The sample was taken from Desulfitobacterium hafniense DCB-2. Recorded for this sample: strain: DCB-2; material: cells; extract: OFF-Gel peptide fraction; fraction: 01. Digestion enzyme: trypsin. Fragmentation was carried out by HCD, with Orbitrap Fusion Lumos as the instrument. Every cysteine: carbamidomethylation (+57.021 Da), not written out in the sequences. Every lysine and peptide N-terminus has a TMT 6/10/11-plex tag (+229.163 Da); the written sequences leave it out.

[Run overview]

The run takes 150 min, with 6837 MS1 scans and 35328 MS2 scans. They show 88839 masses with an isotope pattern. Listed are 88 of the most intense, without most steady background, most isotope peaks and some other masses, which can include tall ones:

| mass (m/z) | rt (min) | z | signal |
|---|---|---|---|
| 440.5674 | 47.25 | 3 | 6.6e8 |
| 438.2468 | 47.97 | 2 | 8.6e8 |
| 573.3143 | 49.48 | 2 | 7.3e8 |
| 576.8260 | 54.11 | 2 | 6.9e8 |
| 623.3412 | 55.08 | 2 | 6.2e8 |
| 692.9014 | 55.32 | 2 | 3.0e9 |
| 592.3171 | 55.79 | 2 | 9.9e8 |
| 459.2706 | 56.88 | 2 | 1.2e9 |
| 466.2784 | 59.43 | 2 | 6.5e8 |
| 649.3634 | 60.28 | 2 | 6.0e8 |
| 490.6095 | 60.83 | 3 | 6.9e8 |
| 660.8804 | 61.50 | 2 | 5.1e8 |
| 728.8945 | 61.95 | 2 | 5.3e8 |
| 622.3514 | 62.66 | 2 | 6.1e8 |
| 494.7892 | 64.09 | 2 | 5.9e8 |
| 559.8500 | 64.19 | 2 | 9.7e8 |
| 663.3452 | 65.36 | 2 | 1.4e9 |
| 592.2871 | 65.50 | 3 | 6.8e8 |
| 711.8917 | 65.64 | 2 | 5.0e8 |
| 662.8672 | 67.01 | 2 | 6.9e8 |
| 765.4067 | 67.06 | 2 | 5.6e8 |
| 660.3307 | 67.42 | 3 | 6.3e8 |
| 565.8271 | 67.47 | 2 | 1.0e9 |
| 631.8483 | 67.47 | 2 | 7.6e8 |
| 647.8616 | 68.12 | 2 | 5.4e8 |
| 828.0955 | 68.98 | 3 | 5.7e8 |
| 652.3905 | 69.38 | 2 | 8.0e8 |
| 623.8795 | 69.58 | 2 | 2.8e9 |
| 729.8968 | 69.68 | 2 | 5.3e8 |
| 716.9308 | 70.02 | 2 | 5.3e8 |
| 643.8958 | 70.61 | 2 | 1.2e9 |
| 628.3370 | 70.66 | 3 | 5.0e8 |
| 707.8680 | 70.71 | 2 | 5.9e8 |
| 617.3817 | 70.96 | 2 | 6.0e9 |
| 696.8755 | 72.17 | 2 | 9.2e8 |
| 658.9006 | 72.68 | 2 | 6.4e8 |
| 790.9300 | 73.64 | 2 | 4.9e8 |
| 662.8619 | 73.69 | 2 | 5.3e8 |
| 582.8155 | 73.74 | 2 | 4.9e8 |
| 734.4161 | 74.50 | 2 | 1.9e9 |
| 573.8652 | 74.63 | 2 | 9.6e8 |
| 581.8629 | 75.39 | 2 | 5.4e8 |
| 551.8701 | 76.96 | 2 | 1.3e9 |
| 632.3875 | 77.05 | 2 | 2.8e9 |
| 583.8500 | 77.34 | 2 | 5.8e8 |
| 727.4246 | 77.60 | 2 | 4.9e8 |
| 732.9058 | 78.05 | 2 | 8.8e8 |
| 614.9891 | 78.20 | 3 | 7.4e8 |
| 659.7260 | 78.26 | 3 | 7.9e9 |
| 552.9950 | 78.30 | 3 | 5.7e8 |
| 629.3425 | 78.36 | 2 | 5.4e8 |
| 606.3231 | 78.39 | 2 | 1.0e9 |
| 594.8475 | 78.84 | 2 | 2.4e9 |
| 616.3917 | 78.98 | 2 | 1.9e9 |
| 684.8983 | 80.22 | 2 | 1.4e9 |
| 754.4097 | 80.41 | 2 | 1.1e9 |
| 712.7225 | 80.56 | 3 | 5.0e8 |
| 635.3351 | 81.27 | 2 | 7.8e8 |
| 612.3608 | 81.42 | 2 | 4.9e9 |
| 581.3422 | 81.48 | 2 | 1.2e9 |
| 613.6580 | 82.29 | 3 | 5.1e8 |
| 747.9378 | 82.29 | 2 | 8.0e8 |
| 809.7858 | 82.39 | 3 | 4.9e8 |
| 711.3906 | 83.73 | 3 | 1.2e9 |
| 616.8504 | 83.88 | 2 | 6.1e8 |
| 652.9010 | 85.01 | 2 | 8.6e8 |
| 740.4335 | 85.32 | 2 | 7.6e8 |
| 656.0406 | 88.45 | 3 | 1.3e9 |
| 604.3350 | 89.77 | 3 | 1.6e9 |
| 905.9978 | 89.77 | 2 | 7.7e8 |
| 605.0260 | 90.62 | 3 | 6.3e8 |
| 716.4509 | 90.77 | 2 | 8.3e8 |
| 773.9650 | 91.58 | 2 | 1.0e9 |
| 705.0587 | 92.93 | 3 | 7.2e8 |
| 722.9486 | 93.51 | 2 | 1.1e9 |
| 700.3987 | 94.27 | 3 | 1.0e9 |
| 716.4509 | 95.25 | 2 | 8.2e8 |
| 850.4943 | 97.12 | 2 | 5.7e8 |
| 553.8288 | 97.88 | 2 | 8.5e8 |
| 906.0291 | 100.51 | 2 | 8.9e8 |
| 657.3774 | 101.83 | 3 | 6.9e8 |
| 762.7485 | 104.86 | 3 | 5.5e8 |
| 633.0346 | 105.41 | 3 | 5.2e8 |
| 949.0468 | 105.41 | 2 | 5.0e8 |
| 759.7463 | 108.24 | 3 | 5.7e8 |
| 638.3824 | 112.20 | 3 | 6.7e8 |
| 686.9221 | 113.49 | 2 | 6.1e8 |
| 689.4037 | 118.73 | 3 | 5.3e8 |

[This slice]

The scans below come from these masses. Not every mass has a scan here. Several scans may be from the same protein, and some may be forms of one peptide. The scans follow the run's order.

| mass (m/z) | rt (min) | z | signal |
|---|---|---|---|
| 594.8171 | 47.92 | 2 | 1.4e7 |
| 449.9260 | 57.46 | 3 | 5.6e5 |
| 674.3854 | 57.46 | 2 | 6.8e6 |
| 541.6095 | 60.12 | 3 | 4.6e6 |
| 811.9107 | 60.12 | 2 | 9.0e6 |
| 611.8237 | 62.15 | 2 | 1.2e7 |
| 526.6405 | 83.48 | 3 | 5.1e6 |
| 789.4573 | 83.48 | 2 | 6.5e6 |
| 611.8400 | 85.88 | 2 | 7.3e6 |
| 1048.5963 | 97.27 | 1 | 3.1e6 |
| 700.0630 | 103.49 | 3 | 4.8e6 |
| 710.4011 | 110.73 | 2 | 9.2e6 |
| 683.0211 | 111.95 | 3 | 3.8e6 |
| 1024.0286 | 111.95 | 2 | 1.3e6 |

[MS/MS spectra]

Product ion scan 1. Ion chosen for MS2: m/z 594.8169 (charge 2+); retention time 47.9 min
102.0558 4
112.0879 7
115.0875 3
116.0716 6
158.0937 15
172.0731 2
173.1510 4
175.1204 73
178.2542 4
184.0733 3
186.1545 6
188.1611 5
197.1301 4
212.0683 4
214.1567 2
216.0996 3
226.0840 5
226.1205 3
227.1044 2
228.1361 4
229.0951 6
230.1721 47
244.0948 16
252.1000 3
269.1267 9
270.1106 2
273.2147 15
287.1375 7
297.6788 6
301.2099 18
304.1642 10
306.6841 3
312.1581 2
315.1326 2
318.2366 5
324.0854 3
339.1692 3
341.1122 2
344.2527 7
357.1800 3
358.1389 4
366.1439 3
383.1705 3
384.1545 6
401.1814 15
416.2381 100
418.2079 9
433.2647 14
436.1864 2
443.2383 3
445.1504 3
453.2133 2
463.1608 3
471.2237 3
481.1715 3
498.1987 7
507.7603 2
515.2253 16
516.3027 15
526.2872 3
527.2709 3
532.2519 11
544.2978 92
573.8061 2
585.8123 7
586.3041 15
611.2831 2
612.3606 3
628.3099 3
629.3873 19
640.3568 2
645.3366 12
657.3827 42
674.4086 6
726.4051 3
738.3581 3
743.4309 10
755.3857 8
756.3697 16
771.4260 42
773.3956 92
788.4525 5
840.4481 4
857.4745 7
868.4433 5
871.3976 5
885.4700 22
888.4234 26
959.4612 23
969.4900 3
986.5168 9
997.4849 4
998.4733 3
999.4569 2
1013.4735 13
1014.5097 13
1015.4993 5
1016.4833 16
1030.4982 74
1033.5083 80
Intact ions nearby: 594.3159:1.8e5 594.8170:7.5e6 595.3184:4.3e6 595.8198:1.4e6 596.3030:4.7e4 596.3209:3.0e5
Identified fragments:
175.1204: y1
304.1642: y2
418.2079: y3
532.2519: y4
645.3366: y5
773.3956: y6
888.4234: y7
301.2099: b1
416.2381: b2
544.2978: b3
657.3827: b4
771.4260: b5
885.4700: b6
1014.5097: b7
158.0937: y1-NH3
287.1375: y2-NH3
401.1814: y3-NH3
515.2253: y4-NH3
628.3099: y5-NH3
755.3857: y6-H2O
756.3697: y6-NH3
871.3976: y7-NH3
526.2872: b3-H2O
527.2709: b3-NH3
640.3568: b4-NH3
868.4433: b6-NH3
997.4849: b7-NH3
273.2147: a1
516.3027: a3
629.3873: a4
743.4309: a5
857.4745: a6
986.5168: a7
585.8123: parent-H2O++
586.3041: parent-NH3++
216.0996: int. DQ-CO
228.1361: int. LN
229.0951: int. NN
244.0948: int. DQ
357.1800: int. DQL
358.1389: int. NNE
471.2237: int. DQLN
102.0558: imm E
112.0879: imm R-NH3
230.1721: tag ion
Candidates, best first:
1. ADQLNNER [99%]
Source protein: Helicase domain protein (Dhaf_0637, B8FV56)

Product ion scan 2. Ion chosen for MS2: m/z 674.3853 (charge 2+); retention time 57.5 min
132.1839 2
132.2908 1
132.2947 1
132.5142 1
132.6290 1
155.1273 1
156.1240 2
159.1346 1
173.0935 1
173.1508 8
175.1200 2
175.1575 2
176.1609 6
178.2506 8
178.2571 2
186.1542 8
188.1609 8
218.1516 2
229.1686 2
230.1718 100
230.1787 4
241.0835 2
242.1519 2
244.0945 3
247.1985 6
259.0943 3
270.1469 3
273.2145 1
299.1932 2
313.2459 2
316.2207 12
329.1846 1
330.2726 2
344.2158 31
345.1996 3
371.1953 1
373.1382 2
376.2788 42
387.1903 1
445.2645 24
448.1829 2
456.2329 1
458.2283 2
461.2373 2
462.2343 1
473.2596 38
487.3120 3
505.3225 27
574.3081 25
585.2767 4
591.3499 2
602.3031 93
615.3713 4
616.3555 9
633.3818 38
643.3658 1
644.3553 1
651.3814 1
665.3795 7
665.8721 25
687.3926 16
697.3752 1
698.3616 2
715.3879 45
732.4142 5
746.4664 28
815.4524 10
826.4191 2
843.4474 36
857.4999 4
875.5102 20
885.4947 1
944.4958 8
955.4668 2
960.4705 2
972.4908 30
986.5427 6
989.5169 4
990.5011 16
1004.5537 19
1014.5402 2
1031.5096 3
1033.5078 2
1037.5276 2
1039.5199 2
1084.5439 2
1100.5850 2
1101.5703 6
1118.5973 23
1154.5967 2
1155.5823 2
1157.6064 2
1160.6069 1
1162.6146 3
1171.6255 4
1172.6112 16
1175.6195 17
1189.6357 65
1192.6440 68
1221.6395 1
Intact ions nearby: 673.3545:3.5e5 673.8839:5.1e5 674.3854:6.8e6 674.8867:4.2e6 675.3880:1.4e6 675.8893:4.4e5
Identified fragments:
376.2788: y1
505.3225: y2
633.3818: y3
746.4664: y4
875.5102: y5
1004.5537: y6
344.2158: b1
473.2596: b2
602.3031: b3
715.3879: b4
843.4474: b5
972.4908: b6
487.3120: y2-H2O
615.3713: y3-H2O
616.3555: y3-NH3
857.4999: y5-H2O
986.5427: y6-H2O
456.2329: b2-NH3
585.2767: b3-NH3
697.3752: b4-H2O
698.3616: b4-NH3
826.4191: b5-NH3
955.4668: b6-NH3
316.2207: a1
445.2645: a2
574.3081: a3
687.3926: a4
815.4524: a5
944.4958: a6
665.3795: parent-H2O++
665.8721: parent-NH3++
241.0835: int. EE-H2O
242.1519: int. IQ
259.0943: int. EE
371.1953: int. EIQ
230.1718: tag ion
Candidates, best first:
1. NEEIQEK [99%]
Source protein: Helicase domain protein (Dhaf_0637, B8FV56)

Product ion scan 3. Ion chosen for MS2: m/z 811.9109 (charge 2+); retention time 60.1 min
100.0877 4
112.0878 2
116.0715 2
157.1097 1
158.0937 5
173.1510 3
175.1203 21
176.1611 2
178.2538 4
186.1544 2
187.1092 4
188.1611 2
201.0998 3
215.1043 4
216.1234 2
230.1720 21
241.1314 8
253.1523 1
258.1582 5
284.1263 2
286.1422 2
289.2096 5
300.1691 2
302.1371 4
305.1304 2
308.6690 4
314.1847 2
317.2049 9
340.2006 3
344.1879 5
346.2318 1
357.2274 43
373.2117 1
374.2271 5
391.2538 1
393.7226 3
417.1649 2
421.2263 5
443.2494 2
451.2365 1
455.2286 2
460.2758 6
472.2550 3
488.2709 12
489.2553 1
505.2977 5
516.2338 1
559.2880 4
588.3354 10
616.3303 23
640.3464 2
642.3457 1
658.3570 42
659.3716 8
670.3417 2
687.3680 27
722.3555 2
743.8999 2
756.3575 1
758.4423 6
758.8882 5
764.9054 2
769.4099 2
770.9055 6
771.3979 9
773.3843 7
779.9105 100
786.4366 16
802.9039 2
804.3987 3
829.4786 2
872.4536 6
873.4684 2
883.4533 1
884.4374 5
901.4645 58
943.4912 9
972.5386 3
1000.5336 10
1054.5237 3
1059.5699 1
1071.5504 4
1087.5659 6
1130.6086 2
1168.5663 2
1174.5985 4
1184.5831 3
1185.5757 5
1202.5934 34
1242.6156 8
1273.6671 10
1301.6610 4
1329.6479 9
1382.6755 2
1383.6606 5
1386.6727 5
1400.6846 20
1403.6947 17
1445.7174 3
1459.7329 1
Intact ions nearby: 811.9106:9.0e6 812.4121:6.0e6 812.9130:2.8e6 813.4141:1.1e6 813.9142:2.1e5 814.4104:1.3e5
Identified fragments:
175.1203: y1
421.2263: y3
722.3555: y6
317.2049: b1
374.2271: b2
488.2709: b3
616.3303: b4
687.3680: b5
786.4366: b6
901.4645: b7
1000.5336: b8
1087.5659: b9
1202.5934: b10
1301.6610: b11
157.1097: y1-H2O
158.0937: y1-NH3
258.1582: y2-CH4SO
305.1304: y2-NH3
357.2274: y3-CH4SO
472.2550: y4-CH4SO
559.2880: y5-CH4SO
658.3570: y6-CH4SO
773.3843: y7-CH4SO
872.4536: y8-CH4SO
943.4912: y9-CH4SO
1071.5504: y10-CH4SO
1242.6156: y12-CH4SO
670.3417: b5-NH3
769.4099: b6-NH3
883.4533: b7-H2O
884.4374: b7-NH3
1184.5831: b10-H2O
1185.5757: b10-NH3
289.2096: a1
346.2318: a2
460.2758: a3
588.3354: a4
659.3716: a5
758.4423: a6
873.4684: a7
972.5386: a8
1059.5699: a9
1174.5985: a10
1273.6671: a11
779.9105: parent-CH4SO++
802.9039: parent-H2O++
284.1263: int. DVS-H2O
286.1422: int. AVD
302.1371: int. DVS
417.1649: int. DVSD
112.0878: imm R-NH3
230.1720: tag ion
Candidates, best first:
1. SGNQAVDVSDVM(+15.99)R [99%]
Source protein: Helicase domain protein (Dhaf_0637, B8FV56)

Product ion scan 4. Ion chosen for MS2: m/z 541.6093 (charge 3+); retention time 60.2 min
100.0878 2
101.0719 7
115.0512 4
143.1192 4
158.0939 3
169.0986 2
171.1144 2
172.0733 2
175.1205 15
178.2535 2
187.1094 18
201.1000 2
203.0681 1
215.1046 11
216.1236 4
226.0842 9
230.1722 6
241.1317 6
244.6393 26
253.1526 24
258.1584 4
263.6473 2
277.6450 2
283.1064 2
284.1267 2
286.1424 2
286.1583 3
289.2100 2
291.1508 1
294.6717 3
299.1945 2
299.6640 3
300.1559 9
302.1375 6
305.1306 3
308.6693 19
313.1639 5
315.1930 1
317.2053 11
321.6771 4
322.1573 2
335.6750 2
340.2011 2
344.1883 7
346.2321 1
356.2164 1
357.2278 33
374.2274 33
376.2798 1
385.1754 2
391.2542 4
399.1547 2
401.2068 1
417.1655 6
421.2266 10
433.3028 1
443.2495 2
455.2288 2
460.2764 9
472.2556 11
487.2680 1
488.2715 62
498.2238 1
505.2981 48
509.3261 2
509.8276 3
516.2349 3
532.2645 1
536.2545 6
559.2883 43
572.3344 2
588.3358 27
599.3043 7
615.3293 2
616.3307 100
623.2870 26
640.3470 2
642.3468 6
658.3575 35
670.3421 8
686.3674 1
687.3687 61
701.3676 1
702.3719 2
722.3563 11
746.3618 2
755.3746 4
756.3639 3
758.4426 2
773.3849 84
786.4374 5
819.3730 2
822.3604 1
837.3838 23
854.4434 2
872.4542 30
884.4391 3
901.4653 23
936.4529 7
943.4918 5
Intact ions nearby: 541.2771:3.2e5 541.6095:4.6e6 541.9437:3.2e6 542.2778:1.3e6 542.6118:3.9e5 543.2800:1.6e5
The same neutral mass as scan 3, in a different charge state and at about the same time. Recurring here: that scan's b3, b4, b5, b6, b7, y1, y3 and y6.
Identified fragments:
175.1205: y1
322.1573: y2
421.2266: y3
536.2545: y4
623.2870: y5
722.3563: y6
837.3838: y7
936.4529: y8
317.2053: b1
374.2274: b2
488.2715: b3
616.3307: b4
687.3687: b5
786.4374: b6
901.4653: b7
158.0939: y1-NH3
258.1584: y2-CH4SO
305.1306: y2-NH3
357.2278: y3-CH4SO
472.2556: y4-CH4SO
559.2883: y5-CH4SO
658.3575: y6-CH4SO
773.3849: y7-CH4SO
819.3730: y7-H2O
872.4542: y8-CH4SO
943.4918: y9-CH4SO
356.2164: b2-H2O
599.3043: b4-NH3
670.3421: b5-NH3
884.4391: b7-NH3
289.2100: a1
346.2321: a2
460.2764: a3
588.3358: a4
758.4426: a6
143.1192: int. AV-CO
169.0986: int. VS-H2O
171.1144: int. AV
172.0733: int. GN
187.1094: int. VS
203.0681: int. SD
215.1046: int. VD
284.1267: int. DVS-H2O
286.1424: int. AVD
302.1375: int. DVS
401.2068: int. VDVS
417.1655: int. DVSD
101.0719: imm Q
230.1722: tag ion
Candidates, best first:
1. SGNQAVDVSDVM(+15.99)R [99%]
Source protein: Helicase domain protein (Dhaf_0637, B8FV56)

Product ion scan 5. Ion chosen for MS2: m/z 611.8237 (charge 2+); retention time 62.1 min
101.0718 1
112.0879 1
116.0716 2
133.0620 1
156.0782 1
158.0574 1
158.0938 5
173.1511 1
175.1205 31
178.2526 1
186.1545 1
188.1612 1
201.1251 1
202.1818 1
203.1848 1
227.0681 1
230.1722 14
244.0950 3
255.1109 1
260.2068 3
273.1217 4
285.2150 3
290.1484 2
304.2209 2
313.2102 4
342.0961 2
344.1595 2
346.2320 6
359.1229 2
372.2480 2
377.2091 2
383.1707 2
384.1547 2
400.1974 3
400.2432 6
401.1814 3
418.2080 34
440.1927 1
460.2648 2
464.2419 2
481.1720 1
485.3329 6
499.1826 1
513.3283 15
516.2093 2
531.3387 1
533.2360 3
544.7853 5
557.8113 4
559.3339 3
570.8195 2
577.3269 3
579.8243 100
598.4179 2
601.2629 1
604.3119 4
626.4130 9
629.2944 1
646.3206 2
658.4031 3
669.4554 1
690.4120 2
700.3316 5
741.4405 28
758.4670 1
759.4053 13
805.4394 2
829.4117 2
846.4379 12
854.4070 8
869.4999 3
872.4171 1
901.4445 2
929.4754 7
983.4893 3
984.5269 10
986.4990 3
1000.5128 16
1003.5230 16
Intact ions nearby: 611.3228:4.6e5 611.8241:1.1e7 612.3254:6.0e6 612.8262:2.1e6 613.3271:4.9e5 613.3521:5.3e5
Identified fragments:
175.1205: y1
290.1484: y2
418.2080: y3
533.2360: y4
646.3206: y5
759.4053: y6
846.4379: y7
377.2091: b1
464.2419: b2
577.3269: b3
690.4120: b4
805.4394: b5
158.0938: y1-NH3
273.1217: y2-NH3
400.1974: y3-H2O
401.1814: y3-NH3
516.2093: y4-NH3
629.2944: y5-NH3
829.4117: y7-NH3
400.2432: b2-CH4SO
513.3283: b3-CH4SO
626.4130: b4-CH4SO
741.4405: b5-CH4SO
869.4999: b6-CH4SO
984.5269: b7-CH4SO
579.8243: parent-CH4SO++
359.1229: int. DQD
101.0718: imm Q
112.0879: imm R-NH3
230.1722: tag ion
Candidates, best first:
1. M(+15.99)SLIDQDR [99%]
Source protein: Helicase domain protein (Dhaf_0637, B8FV56)

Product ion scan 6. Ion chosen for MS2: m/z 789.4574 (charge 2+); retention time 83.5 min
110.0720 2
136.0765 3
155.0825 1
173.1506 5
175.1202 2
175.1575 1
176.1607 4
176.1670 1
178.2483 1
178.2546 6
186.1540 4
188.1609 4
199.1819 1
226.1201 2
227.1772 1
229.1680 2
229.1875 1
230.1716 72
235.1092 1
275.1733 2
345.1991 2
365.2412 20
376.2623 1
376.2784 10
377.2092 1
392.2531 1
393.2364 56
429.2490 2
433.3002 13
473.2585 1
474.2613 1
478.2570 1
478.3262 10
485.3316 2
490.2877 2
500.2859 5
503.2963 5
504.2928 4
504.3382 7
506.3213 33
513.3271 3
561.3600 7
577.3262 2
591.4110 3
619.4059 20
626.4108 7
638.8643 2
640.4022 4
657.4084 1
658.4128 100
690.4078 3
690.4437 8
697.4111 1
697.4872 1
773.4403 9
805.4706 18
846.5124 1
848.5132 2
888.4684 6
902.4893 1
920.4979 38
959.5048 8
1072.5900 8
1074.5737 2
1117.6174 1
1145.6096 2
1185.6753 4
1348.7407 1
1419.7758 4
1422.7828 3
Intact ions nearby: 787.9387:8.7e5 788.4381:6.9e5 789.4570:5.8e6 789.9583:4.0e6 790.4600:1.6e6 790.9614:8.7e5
Identified fragments:
376.2784: y1
433.3002: y2
504.3382: y3
561.3600: y4
658.4128: y5
773.4403: y6
888.4684: y7
959.5048: y8
1072.5900: y9
1185.6753: y10
393.2364: b1
506.3213: b2
619.4059: b3
690.4437: b4
805.4706: b5
920.4979: b6
1074.5737: b8
1145.6096: b9
902.4893: b6-H2O
365.2412: a1
478.3262: a2
591.4110: a3
1117.6174: a9
155.0825: int. PG
199.1819: int. IL-CO
226.1201: int. PGA
227.1772: int. IL
136.0765: imm Y
230.1716: tag ion
Candidates, best first:
1. YILADDPGAGK [99%]
Source protein: Helicase domain protein (Dhaf_0637, B8FV56)

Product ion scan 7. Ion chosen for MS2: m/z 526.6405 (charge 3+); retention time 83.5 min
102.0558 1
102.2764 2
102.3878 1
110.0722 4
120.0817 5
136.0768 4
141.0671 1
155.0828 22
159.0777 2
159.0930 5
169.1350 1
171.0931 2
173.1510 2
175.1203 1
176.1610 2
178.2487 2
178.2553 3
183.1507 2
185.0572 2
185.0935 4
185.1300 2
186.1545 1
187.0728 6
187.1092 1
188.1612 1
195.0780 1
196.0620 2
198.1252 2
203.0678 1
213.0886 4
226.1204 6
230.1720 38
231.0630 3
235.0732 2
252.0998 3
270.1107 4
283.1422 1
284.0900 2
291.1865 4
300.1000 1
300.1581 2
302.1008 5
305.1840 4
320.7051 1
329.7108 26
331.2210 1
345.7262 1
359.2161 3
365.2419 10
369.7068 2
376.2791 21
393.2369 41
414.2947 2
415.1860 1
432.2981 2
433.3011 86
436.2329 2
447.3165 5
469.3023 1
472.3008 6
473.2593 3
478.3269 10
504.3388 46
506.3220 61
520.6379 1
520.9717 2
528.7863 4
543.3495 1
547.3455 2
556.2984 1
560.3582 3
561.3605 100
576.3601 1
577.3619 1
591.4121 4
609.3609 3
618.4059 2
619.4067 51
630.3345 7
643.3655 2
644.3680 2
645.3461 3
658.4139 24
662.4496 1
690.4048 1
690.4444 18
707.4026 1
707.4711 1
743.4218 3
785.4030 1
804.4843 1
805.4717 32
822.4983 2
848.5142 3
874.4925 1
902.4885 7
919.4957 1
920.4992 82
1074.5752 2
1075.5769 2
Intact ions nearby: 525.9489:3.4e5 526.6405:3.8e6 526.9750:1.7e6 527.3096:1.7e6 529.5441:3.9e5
Same neutral mass as scan 6, at another charge and at about the same time. Shared peaks include that scan's b5, b6, b8, y1, y2, y3, y4 and y5.
Identified fragments:
376.2791: y1
433.3011: y2
504.3388: y3
561.3605: y4
658.4139: y5
329.7108: y5++
393.2369: b1
506.3220: b2
619.4067: b3
690.4444: b4
805.4717: b5
920.4992: b6
1074.5752: b8
543.3495: y4-H2O
902.4885: b6-H2O
365.2419: a1
478.3269: a2
591.4121: a3
662.4496: a4
520.6379: parent-H2O+++
155.0828: int. PG
159.0777: int. AD-CO
185.0935: int. DP-CO
185.1300: int. LA
187.0728: int. AD
203.0678: int. DD-CO
213.0886: int. DP
226.1204: int. PGA
231.0630: int. DD
270.1107: int. DPG
283.1422: int. PGAG
300.1581: int. LAD
302.1008: int. ADD
415.1860: int. LADD
136.0768: imm Y
230.1720: tag ion
520.9717: parent-H2O+++ isotope
1075.5769: b8 isotope
Candidates, best first:
1. YILADDPGAGK [99%]
Source protein: Helicase domain protein (Dhaf_0637, B8FV56)

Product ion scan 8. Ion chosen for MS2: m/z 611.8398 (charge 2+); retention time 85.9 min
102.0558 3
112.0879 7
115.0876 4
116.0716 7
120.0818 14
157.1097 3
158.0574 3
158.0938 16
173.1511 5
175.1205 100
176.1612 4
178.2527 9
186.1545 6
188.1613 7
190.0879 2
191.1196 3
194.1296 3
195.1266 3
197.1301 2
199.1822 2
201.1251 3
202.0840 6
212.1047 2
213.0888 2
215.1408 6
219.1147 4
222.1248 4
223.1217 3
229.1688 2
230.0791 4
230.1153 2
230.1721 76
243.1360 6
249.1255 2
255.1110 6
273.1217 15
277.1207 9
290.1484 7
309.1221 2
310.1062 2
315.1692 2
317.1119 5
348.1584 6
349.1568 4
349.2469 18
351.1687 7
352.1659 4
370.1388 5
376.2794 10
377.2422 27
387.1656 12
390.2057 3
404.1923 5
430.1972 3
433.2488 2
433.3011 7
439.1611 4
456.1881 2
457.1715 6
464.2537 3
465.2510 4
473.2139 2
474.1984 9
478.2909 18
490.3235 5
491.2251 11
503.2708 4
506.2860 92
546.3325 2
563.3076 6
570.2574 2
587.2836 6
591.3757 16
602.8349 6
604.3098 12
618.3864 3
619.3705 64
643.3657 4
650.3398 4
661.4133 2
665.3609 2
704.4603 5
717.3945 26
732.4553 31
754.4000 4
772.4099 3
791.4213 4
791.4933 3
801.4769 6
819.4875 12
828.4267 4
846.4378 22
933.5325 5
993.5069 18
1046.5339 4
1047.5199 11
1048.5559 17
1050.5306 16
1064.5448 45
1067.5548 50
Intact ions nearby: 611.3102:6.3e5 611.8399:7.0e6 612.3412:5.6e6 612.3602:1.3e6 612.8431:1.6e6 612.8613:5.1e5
Identified fragments:
175.1205: y1
290.1484: y2
404.1923: y3
491.2251: y4
604.3098: y5
717.3945: y6
846.4378: y7
377.2422: b1
506.2860: b2
619.3705: b3
732.4553: b4
819.4875: b5
933.5325: b6
1048.5559: b7
157.1097: y1-H2O
158.0938: y1-NH3
273.1217: y2-NH3
387.1656: y3-NH3
473.2139: y4-H2O
474.1984: y4-NH3
587.2836: y5-NH3
828.4267: y7-H2O
801.4769: b5-H2O
349.2469: a1
478.2909: a2
591.3757: a3
704.4603: a4
791.4933: a5
602.8349: parent-H2O++
201.1251: int. LS
202.0840: int. SN
215.1408: int. EI-CO
230.0791: int. ND
243.1360: int. EI
315.1692: int. LSN
317.1119: int. SND
430.1972: int. LSND
102.0558: imm E
112.0879: imm R-NH3
120.0818: imm F
230.1721: tag ion
Candidates, best first:
1. FEILSNDR [99%]
Source protein: Helicase domain protein (Dhaf_0637, B8FV56)

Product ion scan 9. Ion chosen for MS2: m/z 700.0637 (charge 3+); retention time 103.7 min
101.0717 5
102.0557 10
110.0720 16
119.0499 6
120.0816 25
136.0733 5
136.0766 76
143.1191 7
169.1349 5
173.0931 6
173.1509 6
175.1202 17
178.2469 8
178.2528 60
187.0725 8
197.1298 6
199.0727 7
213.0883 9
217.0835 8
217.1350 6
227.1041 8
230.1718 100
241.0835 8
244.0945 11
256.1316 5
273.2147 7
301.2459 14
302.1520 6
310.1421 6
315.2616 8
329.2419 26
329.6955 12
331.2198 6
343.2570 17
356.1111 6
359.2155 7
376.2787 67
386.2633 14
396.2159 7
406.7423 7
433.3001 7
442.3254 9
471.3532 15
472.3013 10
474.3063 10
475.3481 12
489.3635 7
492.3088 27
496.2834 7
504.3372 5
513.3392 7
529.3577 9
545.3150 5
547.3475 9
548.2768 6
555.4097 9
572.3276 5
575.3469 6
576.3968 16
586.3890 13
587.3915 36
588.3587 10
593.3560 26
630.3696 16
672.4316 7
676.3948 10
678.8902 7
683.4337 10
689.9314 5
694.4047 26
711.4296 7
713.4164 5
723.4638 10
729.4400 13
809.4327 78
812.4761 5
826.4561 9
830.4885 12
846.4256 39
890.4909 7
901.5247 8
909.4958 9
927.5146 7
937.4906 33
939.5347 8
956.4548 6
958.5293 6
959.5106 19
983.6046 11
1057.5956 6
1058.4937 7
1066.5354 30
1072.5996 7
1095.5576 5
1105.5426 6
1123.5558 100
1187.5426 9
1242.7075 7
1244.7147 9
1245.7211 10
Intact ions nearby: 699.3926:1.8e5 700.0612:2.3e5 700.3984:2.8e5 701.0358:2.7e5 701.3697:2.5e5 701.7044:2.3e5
Identified fragments:
376.2787: y1
513.3392: y2
713.4164: y4
927.5146: y6
329.2419: b1
545.3150: b3
846.4256: b5
959.5106: b6
1072.5996: b7
909.4958: y6-H2O
301.2459: a1
102.0557: imm E
110.0720: imm H
230.1718: tag ion
Candidates, best first:
1. VTDWDLIVVDEAHK [90%]
Source protein: Helicase domain protein (Dhaf_0637, B8FV56)

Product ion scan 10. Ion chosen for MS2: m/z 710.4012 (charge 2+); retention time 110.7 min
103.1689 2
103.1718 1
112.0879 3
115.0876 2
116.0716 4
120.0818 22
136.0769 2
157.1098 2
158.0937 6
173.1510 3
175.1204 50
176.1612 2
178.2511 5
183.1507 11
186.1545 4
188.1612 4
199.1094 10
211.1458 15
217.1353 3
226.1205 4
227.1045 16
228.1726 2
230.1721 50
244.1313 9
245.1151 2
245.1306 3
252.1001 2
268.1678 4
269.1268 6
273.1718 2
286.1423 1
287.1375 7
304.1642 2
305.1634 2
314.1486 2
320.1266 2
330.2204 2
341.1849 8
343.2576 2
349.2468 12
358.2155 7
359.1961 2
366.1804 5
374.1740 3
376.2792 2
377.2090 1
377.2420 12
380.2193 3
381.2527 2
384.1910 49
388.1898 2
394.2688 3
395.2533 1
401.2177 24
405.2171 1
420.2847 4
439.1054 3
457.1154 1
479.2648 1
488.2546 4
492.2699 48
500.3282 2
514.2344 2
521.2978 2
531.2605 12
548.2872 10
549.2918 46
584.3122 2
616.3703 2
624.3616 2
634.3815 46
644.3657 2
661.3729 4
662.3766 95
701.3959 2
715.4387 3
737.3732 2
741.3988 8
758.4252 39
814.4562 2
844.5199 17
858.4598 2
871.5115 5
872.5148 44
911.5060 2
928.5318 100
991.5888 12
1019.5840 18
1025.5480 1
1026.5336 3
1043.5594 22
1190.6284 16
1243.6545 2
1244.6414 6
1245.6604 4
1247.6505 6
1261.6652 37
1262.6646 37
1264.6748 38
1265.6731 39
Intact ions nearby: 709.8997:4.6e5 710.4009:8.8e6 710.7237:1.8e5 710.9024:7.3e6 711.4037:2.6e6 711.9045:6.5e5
Identified fragments:
175.1204: y1
304.1642: y2
401.2177: y3
548.2872: y4
661.3729: y5
758.4252: y6
871.5115: y7
928.5318: y8
1043.5594: y9
377.2420: b1
492.2699: b2
549.2918: b3
662.3766: b4
872.5148: b6
1019.5840: b7
157.1098: y1-H2O
158.0937: y1-NH3
287.1375: y2-NH3
384.1910: y3-NH3
531.2605: y4-NH3
741.3988: y6-NH3
911.5060: y8-NH3
1025.5480: y9-H2O
1026.5336: y9-NH3
644.3657: b4-H2O
349.2468: a1
521.2978: a3
634.3815: a4
844.5199: a6
991.5888: a7
701.3959: parent-H2O++
183.1507: int. LP-CO
199.1094: int. PE-CO
211.1458: int. LP
217.1353: int. FP-CO
227.1045: int. PE
245.1306: int. FP
268.1678: int. GLP
286.1423: int. DGL
358.2155: int. PLF
374.1740: int. FPE
381.2527: int. GLPL
584.3122: int. PLFPE
112.0879: imm R-NH3
120.0818: imm F
230.1721: tag ion
Candidates, best first:
1. FDGLPLFPER [99%]
Source protein: Helicase domain protein (Dhaf_0637, B8FV56)

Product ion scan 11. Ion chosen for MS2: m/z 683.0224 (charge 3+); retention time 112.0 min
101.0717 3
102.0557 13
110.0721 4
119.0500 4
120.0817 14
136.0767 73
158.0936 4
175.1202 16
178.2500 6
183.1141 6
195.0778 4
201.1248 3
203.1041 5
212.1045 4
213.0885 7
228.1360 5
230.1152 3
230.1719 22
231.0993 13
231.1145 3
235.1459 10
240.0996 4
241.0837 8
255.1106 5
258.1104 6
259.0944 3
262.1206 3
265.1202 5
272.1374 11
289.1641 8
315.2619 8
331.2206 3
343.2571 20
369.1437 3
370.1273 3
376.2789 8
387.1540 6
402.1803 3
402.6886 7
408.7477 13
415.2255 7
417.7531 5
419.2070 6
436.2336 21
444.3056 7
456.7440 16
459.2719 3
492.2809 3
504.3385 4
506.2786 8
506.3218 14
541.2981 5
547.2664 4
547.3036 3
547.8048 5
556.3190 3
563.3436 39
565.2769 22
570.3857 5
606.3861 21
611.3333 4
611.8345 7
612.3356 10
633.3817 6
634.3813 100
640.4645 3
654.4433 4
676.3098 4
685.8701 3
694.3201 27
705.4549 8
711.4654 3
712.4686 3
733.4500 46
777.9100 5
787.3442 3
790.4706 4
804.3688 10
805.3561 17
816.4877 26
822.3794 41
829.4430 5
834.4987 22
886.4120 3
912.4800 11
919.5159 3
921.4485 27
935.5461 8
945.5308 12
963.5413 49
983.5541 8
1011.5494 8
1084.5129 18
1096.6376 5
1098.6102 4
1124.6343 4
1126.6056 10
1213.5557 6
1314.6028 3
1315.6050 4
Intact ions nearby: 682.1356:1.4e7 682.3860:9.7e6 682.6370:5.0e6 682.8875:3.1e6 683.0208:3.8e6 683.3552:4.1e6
Identified fragments:
175.1202: y1
289.1641: y2
436.2336: y3
565.2769: y4
694.3201: y5
822.3794: y6
921.4485: y7
1084.5129: y8
1213.5557: y9
1314.6028: y10
343.2571: b1
506.3218: b2
563.3436: b3
634.3813: b4
733.4500: b5
834.4987: b6
963.5413: b7
1126.6056: b8
158.0936: y1-NH3
272.1374: y2-NH3
419.2070: y3-NH3
547.2664: y4-H2O
676.3098: y5-H2O
804.3688: y6-H2O
805.3561: y6-NH3
402.6886: y6-H2O++
816.4877: b6-H2O
945.5308: b7-H2O
315.2619: a1
606.3861: a4
705.4549: a5
935.5461: a7
1098.6102: a8
183.1141: int. VT-H2O
201.1248: int. VT
203.1041: int. TE-CO
213.0885: int. TE-H2O
228.1360: int. VQ
230.1152: int. QE-CO
231.0993: int. TE
240.0996: int. QE-H2O
241.0837: int. EE-H2O
258.1104: int. QE
259.0944: int. EE
262.1206: int. FN
369.1437: int. QEE-H2O
387.1540: int. QEE
101.0717: imm Q
102.0557: imm E
120.0817: imm F
136.0767: imm Y
230.1719: tag ion
1315.6050: y10 isotope
Candidates, best first:
1. LYGAVTEYVQEEFNR [99%]
Source protein: Helicase domain protein (Dhaf_0637, B8FV56)

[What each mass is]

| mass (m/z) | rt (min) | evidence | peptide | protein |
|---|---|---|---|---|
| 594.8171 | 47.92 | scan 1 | ADQLNNER | Helicase domain protein (B8FV56) |
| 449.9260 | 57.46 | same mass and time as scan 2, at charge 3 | NEEIQEK | Helicase domain protein (B8FV56) |
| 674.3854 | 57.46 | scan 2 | NEEIQEK | Helicase domain protein (B8FV56) |
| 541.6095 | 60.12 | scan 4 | SGNQAVDVSDVM(+15.99)R | Helicase domain protein (B8FV56) |
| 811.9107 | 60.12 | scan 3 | SGNQAVDVSDVM(+15.99)R | Helicase domain protein (B8FV56) |
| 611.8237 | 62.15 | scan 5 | M(+15.99)SLIDQDR | Helicase domain protein (B8FV56) |
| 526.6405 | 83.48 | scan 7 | YILADDPGAGK | Helicase domain protein (B8FV56) |
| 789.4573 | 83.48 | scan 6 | YILADDPGAGK | Helicase domain protein (B8FV56) |
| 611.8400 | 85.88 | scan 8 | FEILSNDR | Helicase domain protein (B8FV56) |
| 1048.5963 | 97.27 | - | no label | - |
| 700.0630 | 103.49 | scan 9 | VTDWDLIVVDEAHK | Helicase domain protein (B8FV56) |
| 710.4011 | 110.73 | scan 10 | FDGLPLFPER | Helicase domain protein (B8FV56) |
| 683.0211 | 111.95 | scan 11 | LYGAVTEYVQEEFNR | Helicase domain protein (B8FV56) |
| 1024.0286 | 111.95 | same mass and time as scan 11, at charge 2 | LYGAVTEYVQEEFNR | Helicase domain protein (B8FV56) |

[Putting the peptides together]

- Scans 1, 2, 3, 4, 5, 6, 7, 8, 9, 10 and 11: 9 peptides of Helicase domain protein (Dhaf_0637, B8FV56). These scans cover residues 125-135, 179-186, 212-218, 221-234, 282-289, 296-308, 318-327 and 343-365 of its 1168 residues.